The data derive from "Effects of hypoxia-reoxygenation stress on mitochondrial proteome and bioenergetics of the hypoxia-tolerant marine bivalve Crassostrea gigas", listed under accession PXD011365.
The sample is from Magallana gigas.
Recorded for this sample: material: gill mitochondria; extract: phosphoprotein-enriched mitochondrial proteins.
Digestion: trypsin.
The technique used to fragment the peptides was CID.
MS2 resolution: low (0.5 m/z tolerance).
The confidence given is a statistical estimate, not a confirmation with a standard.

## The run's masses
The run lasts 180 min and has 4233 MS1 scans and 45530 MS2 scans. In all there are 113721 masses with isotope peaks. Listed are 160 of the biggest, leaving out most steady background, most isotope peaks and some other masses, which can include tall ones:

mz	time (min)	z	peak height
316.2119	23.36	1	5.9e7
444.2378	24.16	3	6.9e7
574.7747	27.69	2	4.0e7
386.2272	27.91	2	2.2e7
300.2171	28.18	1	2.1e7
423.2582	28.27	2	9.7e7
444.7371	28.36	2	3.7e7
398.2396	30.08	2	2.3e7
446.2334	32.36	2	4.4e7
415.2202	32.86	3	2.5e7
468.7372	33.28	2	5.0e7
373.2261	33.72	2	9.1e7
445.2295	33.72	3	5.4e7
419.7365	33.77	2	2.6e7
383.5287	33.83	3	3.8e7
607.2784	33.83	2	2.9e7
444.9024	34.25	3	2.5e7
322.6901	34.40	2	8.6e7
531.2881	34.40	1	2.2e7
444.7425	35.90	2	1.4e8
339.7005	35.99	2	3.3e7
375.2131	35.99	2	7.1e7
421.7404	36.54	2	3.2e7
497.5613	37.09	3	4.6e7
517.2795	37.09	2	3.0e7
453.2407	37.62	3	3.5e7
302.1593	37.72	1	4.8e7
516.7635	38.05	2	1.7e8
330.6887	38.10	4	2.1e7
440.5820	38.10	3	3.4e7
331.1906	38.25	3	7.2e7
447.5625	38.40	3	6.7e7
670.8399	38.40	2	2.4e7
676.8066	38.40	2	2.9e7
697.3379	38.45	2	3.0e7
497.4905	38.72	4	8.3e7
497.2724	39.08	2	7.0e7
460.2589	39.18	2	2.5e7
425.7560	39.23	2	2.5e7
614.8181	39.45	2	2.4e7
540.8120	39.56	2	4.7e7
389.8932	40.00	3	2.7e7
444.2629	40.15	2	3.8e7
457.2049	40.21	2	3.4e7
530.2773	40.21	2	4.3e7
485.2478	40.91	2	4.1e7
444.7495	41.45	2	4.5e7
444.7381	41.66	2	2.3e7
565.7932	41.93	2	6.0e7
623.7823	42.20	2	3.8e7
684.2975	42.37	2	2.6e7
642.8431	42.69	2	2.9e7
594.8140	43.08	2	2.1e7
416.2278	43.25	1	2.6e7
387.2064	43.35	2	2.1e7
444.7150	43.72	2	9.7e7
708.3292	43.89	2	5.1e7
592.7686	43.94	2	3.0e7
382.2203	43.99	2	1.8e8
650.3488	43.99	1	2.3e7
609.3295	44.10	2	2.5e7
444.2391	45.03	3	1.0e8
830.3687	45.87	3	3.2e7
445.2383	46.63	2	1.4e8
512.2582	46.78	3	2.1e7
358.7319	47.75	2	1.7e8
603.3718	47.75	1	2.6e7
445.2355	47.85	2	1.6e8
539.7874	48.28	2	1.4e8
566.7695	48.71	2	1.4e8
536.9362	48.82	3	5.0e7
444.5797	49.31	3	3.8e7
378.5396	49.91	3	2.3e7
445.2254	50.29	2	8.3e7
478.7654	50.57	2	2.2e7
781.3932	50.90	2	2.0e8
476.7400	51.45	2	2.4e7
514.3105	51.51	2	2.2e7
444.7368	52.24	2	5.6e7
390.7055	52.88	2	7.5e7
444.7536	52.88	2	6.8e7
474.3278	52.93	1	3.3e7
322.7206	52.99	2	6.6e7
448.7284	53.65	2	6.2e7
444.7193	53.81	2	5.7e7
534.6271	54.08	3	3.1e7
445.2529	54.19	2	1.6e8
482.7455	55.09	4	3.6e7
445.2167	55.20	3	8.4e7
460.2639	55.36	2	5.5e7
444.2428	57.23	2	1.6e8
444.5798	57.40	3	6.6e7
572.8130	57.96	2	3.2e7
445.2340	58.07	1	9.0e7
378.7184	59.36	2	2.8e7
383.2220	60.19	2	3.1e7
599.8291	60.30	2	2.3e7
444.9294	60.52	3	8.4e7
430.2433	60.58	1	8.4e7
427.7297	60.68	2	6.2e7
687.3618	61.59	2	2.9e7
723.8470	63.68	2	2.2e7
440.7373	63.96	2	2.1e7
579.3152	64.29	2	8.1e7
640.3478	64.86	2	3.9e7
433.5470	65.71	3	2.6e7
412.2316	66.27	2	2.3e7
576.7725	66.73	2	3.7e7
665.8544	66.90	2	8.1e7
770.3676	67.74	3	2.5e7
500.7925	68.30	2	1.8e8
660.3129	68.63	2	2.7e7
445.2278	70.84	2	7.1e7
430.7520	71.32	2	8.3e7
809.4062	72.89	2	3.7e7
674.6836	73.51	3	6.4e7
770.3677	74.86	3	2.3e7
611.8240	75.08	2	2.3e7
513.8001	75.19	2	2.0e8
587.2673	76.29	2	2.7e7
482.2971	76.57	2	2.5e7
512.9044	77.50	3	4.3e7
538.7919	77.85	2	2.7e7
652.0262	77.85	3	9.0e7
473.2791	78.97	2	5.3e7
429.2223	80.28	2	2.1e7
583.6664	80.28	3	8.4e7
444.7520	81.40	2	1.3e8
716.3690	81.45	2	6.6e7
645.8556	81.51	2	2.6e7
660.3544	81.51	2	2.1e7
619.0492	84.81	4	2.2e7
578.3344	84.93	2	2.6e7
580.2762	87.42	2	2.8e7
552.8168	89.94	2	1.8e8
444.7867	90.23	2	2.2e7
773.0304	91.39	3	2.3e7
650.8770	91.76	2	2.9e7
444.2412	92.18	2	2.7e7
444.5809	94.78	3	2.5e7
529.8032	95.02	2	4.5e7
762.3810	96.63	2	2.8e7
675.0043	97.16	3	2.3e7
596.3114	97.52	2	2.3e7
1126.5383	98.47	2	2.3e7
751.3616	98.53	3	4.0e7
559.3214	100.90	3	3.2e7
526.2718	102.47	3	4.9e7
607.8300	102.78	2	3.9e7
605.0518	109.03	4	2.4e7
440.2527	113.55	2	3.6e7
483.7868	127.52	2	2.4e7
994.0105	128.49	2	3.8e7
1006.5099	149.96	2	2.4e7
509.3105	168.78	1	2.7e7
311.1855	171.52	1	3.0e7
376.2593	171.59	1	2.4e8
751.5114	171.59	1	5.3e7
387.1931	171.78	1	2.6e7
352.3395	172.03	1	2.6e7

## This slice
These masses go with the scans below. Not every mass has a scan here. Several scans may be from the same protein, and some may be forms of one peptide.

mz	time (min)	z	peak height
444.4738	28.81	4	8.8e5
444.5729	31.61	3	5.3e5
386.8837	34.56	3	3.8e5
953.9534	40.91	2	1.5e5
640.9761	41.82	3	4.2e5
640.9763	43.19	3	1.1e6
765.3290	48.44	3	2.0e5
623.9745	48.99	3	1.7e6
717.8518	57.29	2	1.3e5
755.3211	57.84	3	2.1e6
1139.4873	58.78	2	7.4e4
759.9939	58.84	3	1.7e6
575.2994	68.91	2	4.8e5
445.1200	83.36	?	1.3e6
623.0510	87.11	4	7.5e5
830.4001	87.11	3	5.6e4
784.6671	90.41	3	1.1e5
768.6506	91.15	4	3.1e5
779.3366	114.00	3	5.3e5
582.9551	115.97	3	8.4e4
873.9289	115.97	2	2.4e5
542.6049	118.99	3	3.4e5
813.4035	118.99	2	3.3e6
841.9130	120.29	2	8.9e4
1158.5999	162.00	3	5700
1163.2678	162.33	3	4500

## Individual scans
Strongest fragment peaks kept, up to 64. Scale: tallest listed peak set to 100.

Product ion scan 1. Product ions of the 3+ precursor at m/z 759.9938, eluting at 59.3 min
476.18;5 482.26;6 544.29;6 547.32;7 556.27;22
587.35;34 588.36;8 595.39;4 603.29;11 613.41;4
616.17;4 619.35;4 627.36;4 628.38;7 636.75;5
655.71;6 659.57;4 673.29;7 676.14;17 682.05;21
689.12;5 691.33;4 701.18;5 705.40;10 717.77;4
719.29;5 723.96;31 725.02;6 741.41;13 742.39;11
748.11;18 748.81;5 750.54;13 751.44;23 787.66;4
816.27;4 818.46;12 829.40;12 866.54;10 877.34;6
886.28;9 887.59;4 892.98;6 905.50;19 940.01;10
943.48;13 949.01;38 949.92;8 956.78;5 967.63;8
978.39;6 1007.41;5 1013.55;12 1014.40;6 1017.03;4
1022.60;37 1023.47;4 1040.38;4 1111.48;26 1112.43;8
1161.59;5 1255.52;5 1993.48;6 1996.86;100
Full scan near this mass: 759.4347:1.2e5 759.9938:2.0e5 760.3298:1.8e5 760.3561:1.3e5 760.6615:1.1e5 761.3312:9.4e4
Best candidate: AYFSC[Propionamide]TSAHTC[Carbamidomethyl]TGDGTAMVAR, 0.65
Fragment matches: 949.01 y18(2+) | 1022.60 y19(2+) | 723.96 y14(2+) | 682.05 y19(3+) | 905.50 y17(2+) | 676.14 y19-18(3+) | 1013.55 y19-18(2+) | 818.46 y16(2+) | 940.01 y18-18(2+) | 705.40 y7 | 866.54 b16(2+) | 967.63 b18(2+) | 547.32 y5 | 978.39 y10 | 877.34 y9 | 892.98 b17-18(2+) | 689.12 y13(2+) | 476.18 y4 | 701.18 b12(2+) | 1017.03 b19(2+)

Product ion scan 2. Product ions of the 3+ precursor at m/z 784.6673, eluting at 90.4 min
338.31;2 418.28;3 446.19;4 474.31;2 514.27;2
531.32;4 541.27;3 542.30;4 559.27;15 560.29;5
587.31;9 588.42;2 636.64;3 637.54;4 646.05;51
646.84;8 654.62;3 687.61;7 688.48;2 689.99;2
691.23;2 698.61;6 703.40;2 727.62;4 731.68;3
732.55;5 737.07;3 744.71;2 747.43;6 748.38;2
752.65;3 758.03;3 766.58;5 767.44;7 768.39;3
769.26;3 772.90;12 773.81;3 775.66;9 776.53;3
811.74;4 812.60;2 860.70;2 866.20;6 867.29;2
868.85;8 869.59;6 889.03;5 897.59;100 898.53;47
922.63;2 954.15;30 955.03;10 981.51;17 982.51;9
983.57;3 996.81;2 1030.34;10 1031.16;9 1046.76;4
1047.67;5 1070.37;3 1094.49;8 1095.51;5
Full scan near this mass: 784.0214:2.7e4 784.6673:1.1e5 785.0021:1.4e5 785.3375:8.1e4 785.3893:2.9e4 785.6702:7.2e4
Best candidate: GSDWLGDQDAIHYM[Oxidation]C[Carbamidomethyl]E[Methyl]EAPK, 0.60; GSDWLGDQDAIHYM[Oxidation]C[Carbamidomethyl]EE[Methyl]APK, 0.20
The doubt is over which residue is modified.
Fragment matches (top candidate): 897.59 y15(2+) | 954.15 y16(2+) | 559.27 b5 | 587.31 y5 | 1094.49 b19-18(2+) | 868.85 y14(2+) | 560.29 b5 M+1 | 446.19 b4 | 588.42 y5 M+1 | 689.99 y11(2+)

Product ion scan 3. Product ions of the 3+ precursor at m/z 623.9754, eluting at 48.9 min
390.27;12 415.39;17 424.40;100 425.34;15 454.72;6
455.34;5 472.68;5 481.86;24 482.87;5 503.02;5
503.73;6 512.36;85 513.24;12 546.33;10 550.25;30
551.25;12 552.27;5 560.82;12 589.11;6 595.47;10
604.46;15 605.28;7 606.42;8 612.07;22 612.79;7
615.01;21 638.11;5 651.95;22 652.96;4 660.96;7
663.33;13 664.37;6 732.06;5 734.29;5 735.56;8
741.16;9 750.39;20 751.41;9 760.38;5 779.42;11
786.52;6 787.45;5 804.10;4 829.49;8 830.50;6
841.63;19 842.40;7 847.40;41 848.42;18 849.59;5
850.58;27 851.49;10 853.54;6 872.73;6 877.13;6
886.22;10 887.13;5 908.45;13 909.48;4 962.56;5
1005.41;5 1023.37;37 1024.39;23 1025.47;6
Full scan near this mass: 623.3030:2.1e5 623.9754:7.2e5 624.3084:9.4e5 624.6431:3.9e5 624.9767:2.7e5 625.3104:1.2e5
Best candidate: VAQTHLEEDPSIC[Carbamidomethyl]GSVK, 0.90
Fragment matches: 424.40 y8(2+) | 512.36 b9(2+) | 847.40 y8 | 1023.37 b9 | 550.25 y5 | 850.58 y15(2+) | 481.86 y9(2+) | 1024.39 b9 M+1 | 651.95 b12-18(2+) | 750.39 y7 | 848.42 y8 M+1 | 415.39 y8-18(2+) | 604.46 b11(2+) | 908.45 b8 | 663.33 y6 | 560.82 b10(2+) | 551.25 y5 M+1 | 390.27 y4 | 779.42 b7 | 595.47 b11-18(2+) | 886.22 y16(2+) | 546.33 y10(2+) | 741.16 b13(2+) | 660.96 b12(2+) | 664.37 y6 M+1 | 786.52 y14(2+) | 454.72 b8(2+) | 1005.41 b9-18 | 962.56 y9 | 909.48 b8 M+1

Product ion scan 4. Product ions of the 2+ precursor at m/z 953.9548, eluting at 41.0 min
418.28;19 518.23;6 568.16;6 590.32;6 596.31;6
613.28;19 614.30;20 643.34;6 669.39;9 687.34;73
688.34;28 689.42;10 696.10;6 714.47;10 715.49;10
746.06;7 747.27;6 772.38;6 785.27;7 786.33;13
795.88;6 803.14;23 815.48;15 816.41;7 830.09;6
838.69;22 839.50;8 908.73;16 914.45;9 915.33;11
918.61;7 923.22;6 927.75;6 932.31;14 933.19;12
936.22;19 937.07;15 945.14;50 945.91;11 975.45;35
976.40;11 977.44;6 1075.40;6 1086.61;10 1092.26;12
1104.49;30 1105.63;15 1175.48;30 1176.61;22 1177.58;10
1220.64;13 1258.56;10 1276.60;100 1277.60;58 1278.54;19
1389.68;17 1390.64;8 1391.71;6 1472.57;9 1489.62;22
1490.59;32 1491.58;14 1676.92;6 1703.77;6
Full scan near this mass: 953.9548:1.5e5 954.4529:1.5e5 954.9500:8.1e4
Best candidate: AC[Carbamidomethyl]ANTITAEC[Carbamidomethyl]KPGDTIGK, 0.99
Fragment matches: 1276.60 y12 | 687.34 y7 | 1277.60 y12 M+1 | 945.14 prec-18(2+) | 975.45 y9 | 1490.59 y14 | 1104.49 y10 | 1175.48 y11 | 688.34 y7 M+1 | 803.14 y15(2+) | 1176.61 y11 M+1 | 1489.62 b14 | 838.69 y16(2+) | 614.30 b6-17 | 613.28 b6-18 | 418.28 y4 | 1389.68 y13 | 1105.63 y10 M+1 | 815.48 y8 | 1491.58 y14 M+1 | 932.31 b9 | 1220.64 b11 | 786.33 b8-17 | 976.40 y9 M+1 | 915.33 b9-17 | 1258.56 y12-18 | 1472.57 b14-17 | 669.39 y7-18 | 914.45 b9-18 | 1390.64 y13 M+1 | 785.27 b8-18 | 816.41 y8 M+1 | 746.06 y14(2+) | 918.61 y17(2+) | 1703.77 b16 | 1075.40 b10-17 | 590.32 y6 | 518.23 b5 | 795.88 b15(2+)

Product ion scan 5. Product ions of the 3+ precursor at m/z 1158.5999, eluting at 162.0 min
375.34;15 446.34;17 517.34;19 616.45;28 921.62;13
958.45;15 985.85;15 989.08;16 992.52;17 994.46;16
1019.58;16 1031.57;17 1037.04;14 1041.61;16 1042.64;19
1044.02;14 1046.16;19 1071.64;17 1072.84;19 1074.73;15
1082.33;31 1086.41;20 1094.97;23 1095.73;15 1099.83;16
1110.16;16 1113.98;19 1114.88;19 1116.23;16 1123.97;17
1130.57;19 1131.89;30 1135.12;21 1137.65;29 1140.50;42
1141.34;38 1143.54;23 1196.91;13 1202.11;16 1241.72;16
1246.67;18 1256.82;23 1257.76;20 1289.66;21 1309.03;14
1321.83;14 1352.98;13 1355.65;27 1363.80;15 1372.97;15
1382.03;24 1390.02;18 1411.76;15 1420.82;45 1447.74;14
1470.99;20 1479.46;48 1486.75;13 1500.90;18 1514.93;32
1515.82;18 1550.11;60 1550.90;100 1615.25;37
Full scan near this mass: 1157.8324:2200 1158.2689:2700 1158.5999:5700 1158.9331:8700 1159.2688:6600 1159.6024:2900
Best candidate: GM[Oxidation]IWNTDLVETLELQN[Deamidated]LMVNALQTIVAAEAR, 0.35; GM[Oxidation]IWNTDLVETLELQNLMVNALQTIVAAEAR selected as M+1, 0.20; GM[Oxidation]IWNTDLVETLELQ[Deamidated]NLMVNALQTIVAAEAR, 0.20; GM[Oxidation]IWN[Deamidated]TDLVETLELQNLMVNALQTIVAAEAR, 0.10
Fragment matches (top candidate): 1550.11 b28(2+) | 1479.46 b26(2+) | 1420.82 b25-18(2+) | 1615.25 b29(2+) | 1514.93 b27(2+) | 616.45 y6 | 1355.65 y13 | 1256.82 y12 | 1257.76 y12 M+1 | 517.34 y5 | 1071.64 y10 | 446.34 y4 | 994.46 b17(2+) | 1099.83 y20(2+) | 1202.11 b21(2+) | 375.34 y3 | 958.45 y9 | 1486.75 y14

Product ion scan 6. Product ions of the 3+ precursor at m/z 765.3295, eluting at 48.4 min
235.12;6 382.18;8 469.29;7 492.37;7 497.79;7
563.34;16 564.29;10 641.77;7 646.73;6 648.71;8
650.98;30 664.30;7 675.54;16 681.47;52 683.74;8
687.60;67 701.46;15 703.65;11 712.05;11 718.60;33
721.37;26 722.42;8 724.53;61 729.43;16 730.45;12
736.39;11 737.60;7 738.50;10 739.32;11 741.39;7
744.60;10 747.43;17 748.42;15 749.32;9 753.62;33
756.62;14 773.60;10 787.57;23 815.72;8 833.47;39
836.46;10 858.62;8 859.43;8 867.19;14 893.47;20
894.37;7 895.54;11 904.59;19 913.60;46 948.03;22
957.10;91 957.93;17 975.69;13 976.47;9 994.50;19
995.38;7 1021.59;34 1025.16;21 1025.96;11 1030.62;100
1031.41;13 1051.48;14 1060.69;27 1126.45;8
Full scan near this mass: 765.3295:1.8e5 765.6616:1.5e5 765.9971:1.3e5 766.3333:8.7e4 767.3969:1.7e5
Best candidate: AYFSC[Carbamidomethyl]TSAHTC[Propionamide]TGDGTAM[Oxidation]VAR, 0.90
Fragment matches: 1030.62 y19(2+) | 957.10 y18(2+) | 687.60 y19(3+) | 913.60 y17(2+) | 833.47 y16(2+) | 1021.59 y19-18(2+) | 650.98 b11(2+) | 1060.69 b20(2+) | 721.37 y7 | 787.57 b14(2+) | 1025.16 b19(2+) | 893.47 y9 | 994.50 y10 | 904.59 y17-18(2+) | 563.34 y5 | 701.46 b12(2+) | 1051.48 b20-18(2+) | 975.69 b18(2+) | 739.32 y14(2+) | 836.46 y8 | 722.42 y7 M+1 | 1126.45 b10 | 815.72 b15(2+) | 382.18 b3 | 492.37 y4 | 664.30 y6 | 894.37 y9 M+1 | 469.29 b4 | 497.79 y10(2+) | 995.38 y10 M+1 | 641.77 b11-18(2+) | 235.12 b2

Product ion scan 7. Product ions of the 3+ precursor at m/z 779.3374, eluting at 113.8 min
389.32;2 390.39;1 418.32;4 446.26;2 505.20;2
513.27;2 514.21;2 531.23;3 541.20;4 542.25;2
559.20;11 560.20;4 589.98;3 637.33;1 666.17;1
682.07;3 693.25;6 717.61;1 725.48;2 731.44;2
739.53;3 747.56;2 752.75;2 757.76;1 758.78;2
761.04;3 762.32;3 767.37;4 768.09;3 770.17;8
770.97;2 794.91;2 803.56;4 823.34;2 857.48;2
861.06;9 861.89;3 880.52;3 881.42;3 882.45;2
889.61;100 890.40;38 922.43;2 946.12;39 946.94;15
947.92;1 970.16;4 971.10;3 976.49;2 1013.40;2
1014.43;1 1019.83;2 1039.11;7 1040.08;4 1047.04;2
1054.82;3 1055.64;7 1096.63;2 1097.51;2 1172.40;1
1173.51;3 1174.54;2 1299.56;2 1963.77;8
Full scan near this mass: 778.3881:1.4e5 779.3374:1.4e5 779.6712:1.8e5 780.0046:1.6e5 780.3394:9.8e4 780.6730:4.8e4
Best candidate: GSDWLGDQDAIHYMC[Propionamide]EEAPK, 0.70
Fragment matches: 889.61 y15(2+) | 946.12 y16(2+) | 559.20 b5 | 861.06 y14(2+) | 1039.11 y17(2+) | 693.25 y17(3+) | 803.56 y13(2+) | 560.20 b5 M+1 | 541.20 b5-18 | 739.53 y12(2+) | 531.23 a5 | 880.52 y15-18(2+) | 682.07 y11(2+) | 589.98 y9(2+) | 1096.63 y18(2+) | 1047.04 b18(2+) | 542.25 b5-18 M+1

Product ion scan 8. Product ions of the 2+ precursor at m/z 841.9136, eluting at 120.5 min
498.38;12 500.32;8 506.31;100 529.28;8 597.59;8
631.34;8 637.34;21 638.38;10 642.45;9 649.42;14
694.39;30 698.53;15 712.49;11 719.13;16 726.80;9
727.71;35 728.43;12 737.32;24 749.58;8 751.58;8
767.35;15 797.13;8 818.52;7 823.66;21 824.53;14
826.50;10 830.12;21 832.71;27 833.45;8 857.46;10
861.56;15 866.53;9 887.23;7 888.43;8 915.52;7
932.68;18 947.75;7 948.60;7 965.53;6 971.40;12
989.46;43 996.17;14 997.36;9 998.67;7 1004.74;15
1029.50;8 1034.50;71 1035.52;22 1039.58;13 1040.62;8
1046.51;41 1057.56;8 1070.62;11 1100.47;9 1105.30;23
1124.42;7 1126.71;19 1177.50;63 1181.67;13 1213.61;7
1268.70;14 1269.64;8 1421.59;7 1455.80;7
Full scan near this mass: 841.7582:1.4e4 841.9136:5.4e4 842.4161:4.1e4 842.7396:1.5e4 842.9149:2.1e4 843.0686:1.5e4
Best candidate: [Carbamidomethyl]-AVIELENYGMPFSR, 0.75
Fragment matches: 506.31 y4 | 1177.50 b10 | 989.46 b8 | 1046.51 b9 | 694.39 y6 | 637.34 y5 | 728.43 y12(2+) | 971.40 y8 | 712.49 b6 | 857.46 y7 | 638.38 y5 M+1 | 826.50 b7 | 1100.47 y9 | 1029.50 b9-17 | 1213.61 y10 | 1421.59 b12 | 1455.80 y12

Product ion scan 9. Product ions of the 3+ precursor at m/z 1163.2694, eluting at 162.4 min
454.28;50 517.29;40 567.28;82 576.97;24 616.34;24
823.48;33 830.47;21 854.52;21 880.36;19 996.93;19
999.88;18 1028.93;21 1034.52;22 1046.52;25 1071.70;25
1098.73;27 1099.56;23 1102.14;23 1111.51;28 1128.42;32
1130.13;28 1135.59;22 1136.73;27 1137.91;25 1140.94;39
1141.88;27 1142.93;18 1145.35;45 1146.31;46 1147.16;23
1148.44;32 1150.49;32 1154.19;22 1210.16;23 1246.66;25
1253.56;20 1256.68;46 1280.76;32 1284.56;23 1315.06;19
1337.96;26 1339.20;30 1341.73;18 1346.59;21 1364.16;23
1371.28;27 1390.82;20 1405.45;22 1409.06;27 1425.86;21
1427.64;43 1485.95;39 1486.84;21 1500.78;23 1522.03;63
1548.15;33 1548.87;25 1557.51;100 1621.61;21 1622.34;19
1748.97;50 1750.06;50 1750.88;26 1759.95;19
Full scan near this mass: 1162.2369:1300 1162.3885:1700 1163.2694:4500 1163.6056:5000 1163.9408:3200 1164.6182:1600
Best candidate: GM[Oxidation]IWNTDLVETLELQNLMINALQTIVAAEAR selected as M+1, 0.45; GM[Oxidation]IWNTDLVETLELQN[Deamidated]LMINALQTIVAAEAR, 0.40
Deamidation and a 13C precursor both add about 1 Da.
Fragment matches (top candidate): 1256.68 y12 | 517.29 y5 | 1485.95 b26(2+) | 1071.70 y10 | 1046.52 b9 | 616.34 y6 | 1500.78 y14 | 830.47 y8 | 1621.61 b29(2+) | 880.36 b15(2+) | 1759.95 b15

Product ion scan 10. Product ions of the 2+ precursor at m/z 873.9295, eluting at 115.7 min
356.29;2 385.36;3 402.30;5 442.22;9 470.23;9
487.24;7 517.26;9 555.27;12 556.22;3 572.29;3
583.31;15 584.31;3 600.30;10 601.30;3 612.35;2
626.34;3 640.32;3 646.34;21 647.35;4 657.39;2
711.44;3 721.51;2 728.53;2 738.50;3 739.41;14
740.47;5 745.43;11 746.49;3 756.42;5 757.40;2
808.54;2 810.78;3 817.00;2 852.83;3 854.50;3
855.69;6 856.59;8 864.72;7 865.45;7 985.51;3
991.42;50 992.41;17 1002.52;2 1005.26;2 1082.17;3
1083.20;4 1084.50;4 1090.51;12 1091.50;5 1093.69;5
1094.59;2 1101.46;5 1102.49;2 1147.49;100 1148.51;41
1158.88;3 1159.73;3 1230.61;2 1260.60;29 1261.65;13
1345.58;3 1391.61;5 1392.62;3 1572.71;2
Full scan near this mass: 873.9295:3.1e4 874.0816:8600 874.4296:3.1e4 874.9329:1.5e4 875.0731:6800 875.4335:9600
Best candidate: LGANMIGVDMVEDNIR, 0.99
Fragment matches: 1147.49 y10 | 991.42 y8 | 1148.51 y10 M+1 | 1260.60 y11 | 646.34 y5 | 992.41 y8 M+1 | 583.31 b6-17 | 739.41 b8-17 | 1261.65 y11 M+1 | 1090.51 y9 | 745.43 y6 | 600.30 b6 | 470.23 b5-17 | 517.26 y4 | 487.24 b5 | 756.42 b8 | 402.30 y3 | 1391.61 y12 | 1101.46 b11 | 740.47 b8-17 M+1 | 1091.50 y9 M+1 | 647.35 y5 M+1 | 1084.50 b11-17 | 738.50 b8-18 | 640.32 b7-17 | 572.29 a6 | 584.31 b6-17 M+1 | 1392.62 y12 M+1 | 1345.58 b13 | 985.51 b10-17 | 601.30 b6 M+1 | 746.49 y6 M+1 | 854.50 b9-17 | 1002.52 b10 | 356.29 b4 | 757.40 b8 M+1 | 1230.61 b12 | 657.39 b7 | 1102.49 b11 M+1 | 1572.71 b15

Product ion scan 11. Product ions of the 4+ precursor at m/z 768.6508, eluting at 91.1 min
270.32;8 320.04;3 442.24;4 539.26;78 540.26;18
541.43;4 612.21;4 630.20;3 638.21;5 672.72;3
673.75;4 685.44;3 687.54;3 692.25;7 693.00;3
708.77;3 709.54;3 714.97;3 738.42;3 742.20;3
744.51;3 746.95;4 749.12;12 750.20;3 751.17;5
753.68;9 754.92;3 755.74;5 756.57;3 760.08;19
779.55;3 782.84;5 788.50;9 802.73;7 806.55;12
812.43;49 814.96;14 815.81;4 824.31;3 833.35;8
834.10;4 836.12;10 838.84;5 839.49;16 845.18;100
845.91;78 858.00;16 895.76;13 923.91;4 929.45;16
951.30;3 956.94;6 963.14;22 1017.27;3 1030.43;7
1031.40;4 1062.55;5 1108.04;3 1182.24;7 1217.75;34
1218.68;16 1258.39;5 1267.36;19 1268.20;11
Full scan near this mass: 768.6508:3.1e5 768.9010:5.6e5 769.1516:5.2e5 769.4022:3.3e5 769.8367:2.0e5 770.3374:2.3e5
Best candidate: GQTTLEYRPVIDTTLNKEC[Propionamide]EAVPPAVR, 0.85
Fragment matches: 845.18 b15(2+) | 539.26 y5 | 812.43 b21(3+) | 1217.75 b21(2+) | 963.14 y25(3+) | 1267.36 b22(2+) | 540.26 y5 M+1 | 929.45 y24(3+) | 858.00 y22(3+) | 814.96 y21(3+) | 895.76 y23(3+) | 749.12 y13(2+) | 836.12 b15-18(2+) | 788.50 b14(2+) or b20(3+) | 270.32 y5(2+) | 1182.24 b20(2+) | 442.24 y4 | 612.21 b6-18

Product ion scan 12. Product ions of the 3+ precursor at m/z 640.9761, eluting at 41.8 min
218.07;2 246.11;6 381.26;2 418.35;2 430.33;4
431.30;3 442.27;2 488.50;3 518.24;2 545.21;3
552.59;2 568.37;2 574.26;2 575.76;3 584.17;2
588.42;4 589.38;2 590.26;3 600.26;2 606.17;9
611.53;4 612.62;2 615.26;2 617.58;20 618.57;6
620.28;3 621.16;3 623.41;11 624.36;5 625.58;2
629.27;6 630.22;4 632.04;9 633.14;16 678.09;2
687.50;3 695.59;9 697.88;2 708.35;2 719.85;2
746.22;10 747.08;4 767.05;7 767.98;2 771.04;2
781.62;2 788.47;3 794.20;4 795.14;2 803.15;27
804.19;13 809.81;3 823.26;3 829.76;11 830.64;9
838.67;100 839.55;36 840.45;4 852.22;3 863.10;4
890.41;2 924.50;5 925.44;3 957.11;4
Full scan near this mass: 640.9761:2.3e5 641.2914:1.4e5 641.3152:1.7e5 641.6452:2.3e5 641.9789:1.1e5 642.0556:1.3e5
Against scan 4, the neutral mass is about 14.01 Da heavier. The peaks in common include scan 4's y6, y7 and y16(2+).
Best candidate: AC[Propionamide]ANTITAEC[Carbamidomethyl]KPGDTIGK, 0.75
Fragment matches: 838.67 y16(2+) | 803.15 y15(2+) or b15(2+) | 617.58 y17(3+) or b11(2+) | 829.76 y16-18(2+) or y16-17(2+) | 746.22 b7 or y14(2+) | 695.59 y13(2+) | 246.11 b2 | 588.42 y11(2+) | 687.50 y7 | 590.26 y6 | 488.50 y9(2+) | 218.07 a2

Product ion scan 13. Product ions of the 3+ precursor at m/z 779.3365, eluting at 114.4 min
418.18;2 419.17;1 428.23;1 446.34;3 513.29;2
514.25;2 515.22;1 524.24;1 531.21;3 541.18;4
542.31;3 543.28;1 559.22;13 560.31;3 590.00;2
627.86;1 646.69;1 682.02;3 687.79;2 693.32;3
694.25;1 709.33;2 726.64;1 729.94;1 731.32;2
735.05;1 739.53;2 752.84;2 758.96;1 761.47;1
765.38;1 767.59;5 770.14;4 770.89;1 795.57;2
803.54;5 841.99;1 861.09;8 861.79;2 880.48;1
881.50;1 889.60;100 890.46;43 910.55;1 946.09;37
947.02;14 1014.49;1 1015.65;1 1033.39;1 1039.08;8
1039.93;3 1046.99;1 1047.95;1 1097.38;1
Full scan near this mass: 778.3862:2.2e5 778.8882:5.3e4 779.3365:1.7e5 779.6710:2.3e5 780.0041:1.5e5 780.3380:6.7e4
Best candidate: GSDWLGDQDAIHYMC[Carbamidomethyl]E[Methyl]EAPK, 0.65; GSDWLGDQDAIHYMC[Carbamidomethyl]EE[Methyl]APK, 0.15
The doubt is over which residue is modified.
Fragment matches (top candidate): 889.60 y15(2+) | 946.09 y16(2+) | 559.22 b5 | 861.09 y14(2+) | 1039.08 y17(2+) | 803.54 y13(2+) | 541.18 b5-18 | 446.34 b4 | 693.32 y17(3+) | 531.21 a5 | 560.31 b5 M+1 | 682.02 y11(2+) | 739.53 y12(2+)

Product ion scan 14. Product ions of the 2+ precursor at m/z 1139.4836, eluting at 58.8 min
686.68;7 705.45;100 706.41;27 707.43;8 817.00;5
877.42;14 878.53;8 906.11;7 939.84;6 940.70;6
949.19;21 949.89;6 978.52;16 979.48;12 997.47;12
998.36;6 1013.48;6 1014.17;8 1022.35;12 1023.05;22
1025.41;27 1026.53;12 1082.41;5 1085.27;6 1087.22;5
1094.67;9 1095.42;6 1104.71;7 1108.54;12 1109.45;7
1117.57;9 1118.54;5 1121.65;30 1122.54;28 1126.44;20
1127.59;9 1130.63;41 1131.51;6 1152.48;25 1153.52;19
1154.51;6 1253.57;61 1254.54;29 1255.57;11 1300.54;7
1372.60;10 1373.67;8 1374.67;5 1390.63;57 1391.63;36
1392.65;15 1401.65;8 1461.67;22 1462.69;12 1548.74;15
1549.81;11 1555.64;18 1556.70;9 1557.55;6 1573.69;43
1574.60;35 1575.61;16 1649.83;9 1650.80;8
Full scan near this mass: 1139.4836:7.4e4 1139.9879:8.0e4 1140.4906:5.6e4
Compared with scan 6, this peptide measures about 16.01 Da lighter. The peaks in common include that scan's b10. Moved by the same mass, divided by the ion's charge: that scan's y7 to 705.45, y9 to 877.42, y10 to 978.52, y18(2+) to 949.19, y19(2+) to 1022.35.
Best candidate: AYFSC[Carbamidomethyl]TSAHTC[Propionamide]TGDGTAMVAR, 0.90
Fragment matches: 705.45 y7 | 1253.57 y12 | 1390.63 y13 | 1573.69 b14 | 1130.63 prec-18(2+) | 1391.63 y13 M+1 | 1574.60 b14 M+1 | 1254.54 y12 M+1 | 1025.41 b9 | 706.41 y7 M+1 | 1152.48 y11 | 1461.67 y14 | 949.19 y18(2+) | 1126.44 b10 | 1153.52 y11 M+1 | 1555.64 b14-18 | 978.52 y10 | 1548.74 y15 | 877.42 y9 | 1462.69 y14 M+1 | 979.48 y10 M+1 | 1108.54 b10-18 | 997.47 a9 | 1022.35 y19(2+) | 1026.53 b9 M+1 | 1549.81 y15 M+1 | 1372.60 y13-18 | 1556.70 b14-18 M+1 | 1649.83 y16 | 1127.59 b10 M+1 | 1650.80 y16 M+1 | 878.53 y9 M+1 | 1401.65 b12 | 1300.54 b11 | 1013.48 y19-18(2+)

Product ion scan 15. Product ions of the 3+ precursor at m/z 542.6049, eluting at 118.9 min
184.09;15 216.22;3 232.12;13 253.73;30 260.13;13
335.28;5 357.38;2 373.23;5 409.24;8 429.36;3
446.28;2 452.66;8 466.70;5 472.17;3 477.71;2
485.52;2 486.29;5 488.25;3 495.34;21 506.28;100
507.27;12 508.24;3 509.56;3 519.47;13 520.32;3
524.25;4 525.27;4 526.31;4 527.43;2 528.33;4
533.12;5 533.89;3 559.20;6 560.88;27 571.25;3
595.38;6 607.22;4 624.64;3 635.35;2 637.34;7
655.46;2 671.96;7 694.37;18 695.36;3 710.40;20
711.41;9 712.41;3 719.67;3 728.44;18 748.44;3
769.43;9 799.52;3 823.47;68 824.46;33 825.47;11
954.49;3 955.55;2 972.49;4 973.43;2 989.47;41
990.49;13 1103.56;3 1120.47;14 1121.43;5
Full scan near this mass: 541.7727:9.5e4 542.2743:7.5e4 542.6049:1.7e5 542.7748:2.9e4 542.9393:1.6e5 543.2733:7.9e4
Best candidate: AVIELENYGMPFSR, 0.99
Fragment matches: 506.28 y4 | 989.47 b9 | 253.73 y4(2+) | 560.88 b10(2+) | 495.34 b9(2+) | 694.37 y6 | 728.44 y12(2+) | 1120.47 b10 | 990.49 b9 M+1 | 507.27 y4 M+1 | 769.43 b7 | 409.24 y3 | 671.96 y11(2+) | 1121.43 b10 M+1 | 607.22 y10(2+) | 526.31 b5 | 972.49 b9-17 | 695.36 y6 M+1 | 488.25 y4-18 | 429.36 y7(2+) | 1103.56 b10-17 | 655.46 b6 | 973.43 b9-17 M+1

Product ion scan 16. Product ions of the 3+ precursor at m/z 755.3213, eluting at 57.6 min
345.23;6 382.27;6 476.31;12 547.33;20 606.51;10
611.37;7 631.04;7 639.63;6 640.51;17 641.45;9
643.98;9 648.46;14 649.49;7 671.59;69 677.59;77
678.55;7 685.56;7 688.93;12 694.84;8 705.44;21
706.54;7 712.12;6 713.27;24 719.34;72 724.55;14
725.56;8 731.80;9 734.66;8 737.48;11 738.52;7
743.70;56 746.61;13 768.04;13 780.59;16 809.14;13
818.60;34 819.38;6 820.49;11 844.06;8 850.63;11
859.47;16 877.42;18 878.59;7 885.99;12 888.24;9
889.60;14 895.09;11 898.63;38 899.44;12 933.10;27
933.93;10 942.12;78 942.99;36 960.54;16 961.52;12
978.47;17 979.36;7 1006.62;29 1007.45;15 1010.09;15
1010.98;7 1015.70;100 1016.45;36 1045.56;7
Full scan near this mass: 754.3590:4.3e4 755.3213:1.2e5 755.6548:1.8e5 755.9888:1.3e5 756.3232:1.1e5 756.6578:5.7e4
Relative to scan 14, the neutral mass is about 14.01 Da lighter. The peaks in common include that scan's y7, y9 and y10. Shifted by that mass, divided by the ion's charge: scan 14's y18(2+) to 942.12, y19(2+) to 1015.70.
Best candidate: AYFSC[Carbamidomethyl]TSAHTC[Carbamidomethyl]TGDGTAMVAR, 0.99
Fragment matches: 1015.70 y19(2+) | 942.12 y18(2+) | 677.59 y19(3+) | 898.63 y17(2+) | 818.60 y16(2+) | 1006.62 y19-18(2+) | 705.44 y7 | 547.33 y5 | 877.42 y9 | 978.47 y10 | 780.59 b14(2+) | 859.47 b16(2+) or y9-18 | 960.54 b18(2+) | 1010.09 b19(2+) | 648.46 y6 | 724.55 y14(2+) | 768.04 y15(2+) | 476.31 y4 | 688.93 y13(2+) | 885.99 b17-18(2+) | 895.09 b17(2+) | 820.49 y8 | 643.98 b11(2+) | 888.24 b8 | 878.59 y9 M+1 | 649.49 y6 M+1 | 706.54 y7 M+1 | 979.36 y10 M+1 | 1045.56 b20(2+) | 382.27 b3 | 345.23 y3

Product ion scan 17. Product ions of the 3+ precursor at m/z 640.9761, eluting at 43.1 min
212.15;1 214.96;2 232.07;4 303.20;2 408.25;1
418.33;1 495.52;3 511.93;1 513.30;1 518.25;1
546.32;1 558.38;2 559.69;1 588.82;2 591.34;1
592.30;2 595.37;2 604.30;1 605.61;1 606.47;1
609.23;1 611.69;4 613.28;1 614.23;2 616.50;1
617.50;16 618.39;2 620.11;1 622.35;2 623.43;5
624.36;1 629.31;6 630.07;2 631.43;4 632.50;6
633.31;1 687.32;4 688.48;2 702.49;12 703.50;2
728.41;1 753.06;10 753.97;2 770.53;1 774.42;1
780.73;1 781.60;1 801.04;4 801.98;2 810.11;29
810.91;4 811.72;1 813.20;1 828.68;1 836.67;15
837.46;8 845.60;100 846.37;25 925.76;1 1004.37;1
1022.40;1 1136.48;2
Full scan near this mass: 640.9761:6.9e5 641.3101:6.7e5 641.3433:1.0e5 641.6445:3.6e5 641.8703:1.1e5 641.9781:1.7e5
Against scan 4, this peptide measures about 14.01 Da heavier. Shared peaks include scan 4's y7. Moved by the same mass, divided by the ion's charge: that scan's y14(2+) to 753.06, y15(2+) to 810.11, y16(2+) to 845.60.
Best candidate: AC[Carbamidomethyl]ANTITAE[Methyl]C[Carbamidomethyl]KPGDTIGK, 0.65; AC[Carbamidomethyl]ANTITAEC[Carbamidomethyl]K[Methyl]PGDTIGK, 0.15; AC[Carbamidomethyl]ANTITAEC[Carbamidomethyl]KPGD[Methyl]TIGK, 0.10
The doubt is over which residue is modified.
Fragment matches (top candidate): 845.60 y16(2+) | 810.11 y15(2+) | 617.50 y17(3+) | 836.67 y16-18(2+) | 702.49 y13(2+) | 753.06 y14(2+) | 801.04 y15-18(2+) | 232.07 b2 | 631.43 b6 | 687.32 y7 | 614.23 b6-17 | 595.37 y11(2+) | 688.48 y7 M+1

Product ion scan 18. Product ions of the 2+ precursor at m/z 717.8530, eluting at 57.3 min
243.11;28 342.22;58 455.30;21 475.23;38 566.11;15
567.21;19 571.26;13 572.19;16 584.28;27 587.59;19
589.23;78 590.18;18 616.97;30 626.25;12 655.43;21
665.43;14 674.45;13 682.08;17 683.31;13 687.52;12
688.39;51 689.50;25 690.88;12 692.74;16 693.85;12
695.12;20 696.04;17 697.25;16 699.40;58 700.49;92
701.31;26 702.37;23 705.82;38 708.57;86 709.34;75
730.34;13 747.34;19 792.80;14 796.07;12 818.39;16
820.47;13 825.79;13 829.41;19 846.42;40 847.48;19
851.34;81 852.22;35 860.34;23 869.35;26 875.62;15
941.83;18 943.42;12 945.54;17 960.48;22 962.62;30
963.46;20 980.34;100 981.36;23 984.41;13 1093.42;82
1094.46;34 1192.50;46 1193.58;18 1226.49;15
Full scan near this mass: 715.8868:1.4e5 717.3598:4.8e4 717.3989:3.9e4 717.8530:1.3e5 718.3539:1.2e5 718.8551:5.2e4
Best candidate: [Carbamidomethyl]-GQVIEYVNGQDR, 0.35
Fragment matches: 980.34 y8 | 708.57 prec-18(2+) | 1093.42 y9 | 851.34 y7 | 589.23 y5 | 342.22 b3 | 688.39 y6 | 1192.50 y10 | 846.42 b7 | 475.23 y4 | 852.22 y7 M+1 | 1094.46 y9 M+1 | 243.11 b2 | 584.28 b5 | 689.50 y6 M+1 | 981.36 y8 M+1 | 960.48 b8 | 455.30 b4 | 747.34 b6 | 829.41 b7-17 | 567.21 b5-17 | 847.48 b7 M+1 | 1193.58 y10 M+1 | 590.18 y5 M+1 | 572.19 y5-17 | 818.39 a7 | 730.34 b6-17 | 571.26 y5-18 | 943.42 b8-17

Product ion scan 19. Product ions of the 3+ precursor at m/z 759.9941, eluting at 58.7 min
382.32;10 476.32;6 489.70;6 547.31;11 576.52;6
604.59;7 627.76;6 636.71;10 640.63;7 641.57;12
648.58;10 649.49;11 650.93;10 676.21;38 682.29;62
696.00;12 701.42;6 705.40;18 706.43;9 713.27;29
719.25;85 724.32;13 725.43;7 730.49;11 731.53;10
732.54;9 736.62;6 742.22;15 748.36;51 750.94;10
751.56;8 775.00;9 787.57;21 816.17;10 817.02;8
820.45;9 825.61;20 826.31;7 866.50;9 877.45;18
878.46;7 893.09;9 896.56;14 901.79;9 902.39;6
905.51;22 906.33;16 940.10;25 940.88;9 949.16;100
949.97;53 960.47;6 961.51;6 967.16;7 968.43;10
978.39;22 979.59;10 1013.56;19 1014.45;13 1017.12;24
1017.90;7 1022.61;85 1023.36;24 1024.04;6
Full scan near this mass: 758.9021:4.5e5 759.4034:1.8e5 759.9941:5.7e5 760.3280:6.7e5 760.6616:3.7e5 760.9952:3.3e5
The same neutral mass as scan 14, at another charge and at about the same time. Recurring here: scan 14's y7, y9, y10, y18(2+) and y19(2+).
Best candidate: AYFSC[Carbamidomethyl]TSAHTC[Propionamide]TGDGTAMVAR, 0.85
Fragment matches: 949.16 y18(2+) | 1022.61 y19(2+) | 682.29 y19(3+) | 1017.12 b19(2+) | 905.51 y17(2+) | 978.39 y10 | 787.57 b14(2+) | 825.61 y16(2+) | 877.45 y9 | 705.40 y7 | 696.00 y13(2+) | 547.31 y5 | 979.59 y10 M+1 | 816.17 b15(2+) | 650.93 b11(2+) | 382.32 b3 | 866.50 b16(2+) | 893.09 b17-18(2+) | 820.45 y8 | 706.43 y7 M+1 | 775.00 y15(2+) | 901.79 b17(2+) | 878.46 y9 M+1 | 701.42 b12(2+) | 476.32 y4 | 960.47 y10-18 | 489.70 y10(2+) | 736.62 y20(3+)

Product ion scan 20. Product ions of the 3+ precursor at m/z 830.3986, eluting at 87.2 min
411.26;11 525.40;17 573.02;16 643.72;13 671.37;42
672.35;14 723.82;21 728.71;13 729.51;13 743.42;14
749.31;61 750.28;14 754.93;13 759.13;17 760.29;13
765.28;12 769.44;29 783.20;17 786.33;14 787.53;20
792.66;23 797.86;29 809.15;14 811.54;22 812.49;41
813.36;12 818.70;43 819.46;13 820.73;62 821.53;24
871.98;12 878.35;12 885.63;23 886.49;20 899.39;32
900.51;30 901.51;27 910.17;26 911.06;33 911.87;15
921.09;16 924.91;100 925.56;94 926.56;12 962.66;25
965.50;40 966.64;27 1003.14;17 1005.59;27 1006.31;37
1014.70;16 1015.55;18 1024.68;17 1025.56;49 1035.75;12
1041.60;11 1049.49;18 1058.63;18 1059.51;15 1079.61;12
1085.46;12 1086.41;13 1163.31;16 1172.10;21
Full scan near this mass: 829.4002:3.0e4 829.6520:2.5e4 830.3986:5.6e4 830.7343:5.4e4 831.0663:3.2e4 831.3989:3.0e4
Best candidate: EDFKERLDEYDYSKPLEGQK, 0.90
Fragment matches: 749.31 y18(3+) | 671.37 y6 | 910.17 b14(2+) | 1049.49 y9 or y17(2+) | 525.40 y9(2+) | 921.09 y15(2+) | 672.35 y6 M+1 | 786.33 y13(2+) | 1079.61 b17(2+)

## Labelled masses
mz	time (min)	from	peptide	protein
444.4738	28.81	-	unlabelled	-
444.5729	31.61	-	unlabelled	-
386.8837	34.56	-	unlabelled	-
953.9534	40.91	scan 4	AC[Carbamidomethyl]ANTITAEC[Carbamidomethyl]KPGDTIGK	Succinate dehydrogenase [ubiquinone] flavoprotein subunit, mitochondrial (A0A8W8N2K5)
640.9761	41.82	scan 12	AC[Propionamide]ANTITAEC[Carbamidomethyl]KPGDTIGK (uncertain)	Succinate dehydrogenase [ubiquinone] flavoprotein subunit, mitochondrial (A0A8W8N2K5), if the peptide is right
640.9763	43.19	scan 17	AC[Carbamidomethyl]ANTITAE[Methyl]C[Carbamidomethyl]KPGDTIGK (site uncertain)	Succinate dehydrogenase [ubiquinone] flavoprotein subunit, mitochondrial (A0A8W8N2K5)
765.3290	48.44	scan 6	AYFSC[Carbamidomethyl]TSAHTC[Propionamide]TGDGTAM[Oxidation]VAR	Succinate dehydrogenase [ubiquinone] flavoprotein subunit, mitochondrial (A0A8W8N2K5)
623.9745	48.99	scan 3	VAQTHLEEDPSIC[Carbamidomethyl]GSVK	Ubiquinone biosynthesis O-methyltransferase, mitochondrial (A0A8W8JA11)
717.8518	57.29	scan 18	[Carbamidomethyl]-GQVIEYVNGQDR (only a guess)	Succinate dehydrogenase [ubiquinone] flavoprotein subunit, mitochondrial (A0A8W8N2K5), if the peptide is right
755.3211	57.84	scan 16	AYFSC[Carbamidomethyl]TSAHTC[Carbamidomethyl]TGDGTAMVAR	Succinate dehydrogenase [ubiquinone] flavoprotein subunit, mitochondrial (A0A8W8N2K5)
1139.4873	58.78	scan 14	AYFSC[Carbamidomethyl]TSAHTC[Propionamide]TGDGTAMVAR	Succinate dehydrogenase [ubiquinone] flavoprotein subunit, mitochondrial (A0A8W8N2K5)
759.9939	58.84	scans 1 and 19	AYFSC[Carbamidomethyl]TSAHTC[Propionamide]TGDGTAMVAR	Succinate dehydrogenase [ubiquinone] flavoprotein subunit, mitochondrial (A0A8W8N2K5)
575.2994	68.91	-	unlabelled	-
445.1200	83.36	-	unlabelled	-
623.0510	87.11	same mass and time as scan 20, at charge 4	EDFKERLDEYDYSKPLEGQK	Succinate dehydrogenase [ubiquinone] flavoprotein subunit, mitochondrial (A0A8W8N2K5)
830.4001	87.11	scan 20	EDFKERLDEYDYSKPLEGQK	Succinate dehydrogenase [ubiquinone] flavoprotein subunit, mitochondrial (A0A8W8N2K5)
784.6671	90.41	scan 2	GSDWLGDQDAIHYM[Oxidation]C[Carbamidomethyl]E[Methyl]EAPK (uncertain)	Succinate dehydrogenase [ubiquinone] flavoprotein subunit, mitochondrial (A0A8W8N2K5), if the peptide is right
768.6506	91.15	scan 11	GQTTLEYRPVIDTTLNKEC[Propionamide]EAVPPAVR	Succinate dehydrogenase [ubiquinone] flavoprotein subunit, mitochondrial (A0A8W8N2K5)
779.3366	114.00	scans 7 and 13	GSDWLGDQDAIHYMC[Propionamide]EEAPK (uncertain)	Succinate dehydrogenase [ubiquinone] flavoprotein subunit, mitochondrial (A0A8W8N2K5), if the peptide is right
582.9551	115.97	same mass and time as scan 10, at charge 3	LGANMIGVDMVEDNIR	Ubiquinone biosynthesis O-methyltransferase, mitochondrial (A0A8W8JA11)
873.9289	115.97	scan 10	LGANMIGVDMVEDNIR	Ubiquinone biosynthesis O-methyltransferase, mitochondrial (A0A8W8JA11)
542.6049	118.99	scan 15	AVIELENYGMPFSR	Succinate dehydrogenase [ubiquinone] flavoprotein subunit, mitochondrial (A0A8W8N2K5)
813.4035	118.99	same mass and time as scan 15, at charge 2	AVIELENYGMPFSR	Succinate dehydrogenase [ubiquinone] flavoprotein subunit, mitochondrial (A0A8W8N2K5)
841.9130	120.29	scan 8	[Carbamidomethyl]-AVIELENYGMPFSR (uncertain)	Succinate dehydrogenase [ubiquinone] flavoprotein subunit, mitochondrial (A0A8W8N2K5), if the peptide is right
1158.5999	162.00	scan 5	GM[Oxidation]IWNTDLVETLELQN[Deamidated]LMVNALQTIVAAEAR (only a guess)	a variant or close relative of Succinate dehydrogenase [ubiquinone] flavoprotein subunit, mitochondrial (A0A8W8N2K5), if the peptide is right
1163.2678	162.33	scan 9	GM[Oxidation]IWNTDLVETLELQNLMINALQTIVAAEAR selected as M+1 (uncertain)	Succinate dehydrogenase [ubiquinone] flavoprotein subunit, mitochondrial (A0A8W8N2K5)

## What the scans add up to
- Scans 3 and 10: 2 peptides of Ubiquinone biosynthesis O-methyltransferase, mitochondrial (A0A8W8JA11, Magallana gigas). These scans cover residues 113-145 of its 300 residues.
- Scans 4, 6, 9, 11, 14, 15, 16, 17, 19 and 20: 6 peptides of Succinate dehydrogenase [ubiquinone] flavoprotein subunit, mitochondrial (A0A8W8N2K5, Magallana gigas). These scans cover residues 151-164, 264-284, 468-485, 557-587, 597-616 and 636-662 of its 664 residues. Scans 1, 2, 5, 7, 8, 12, 13 and 18 may belong here too.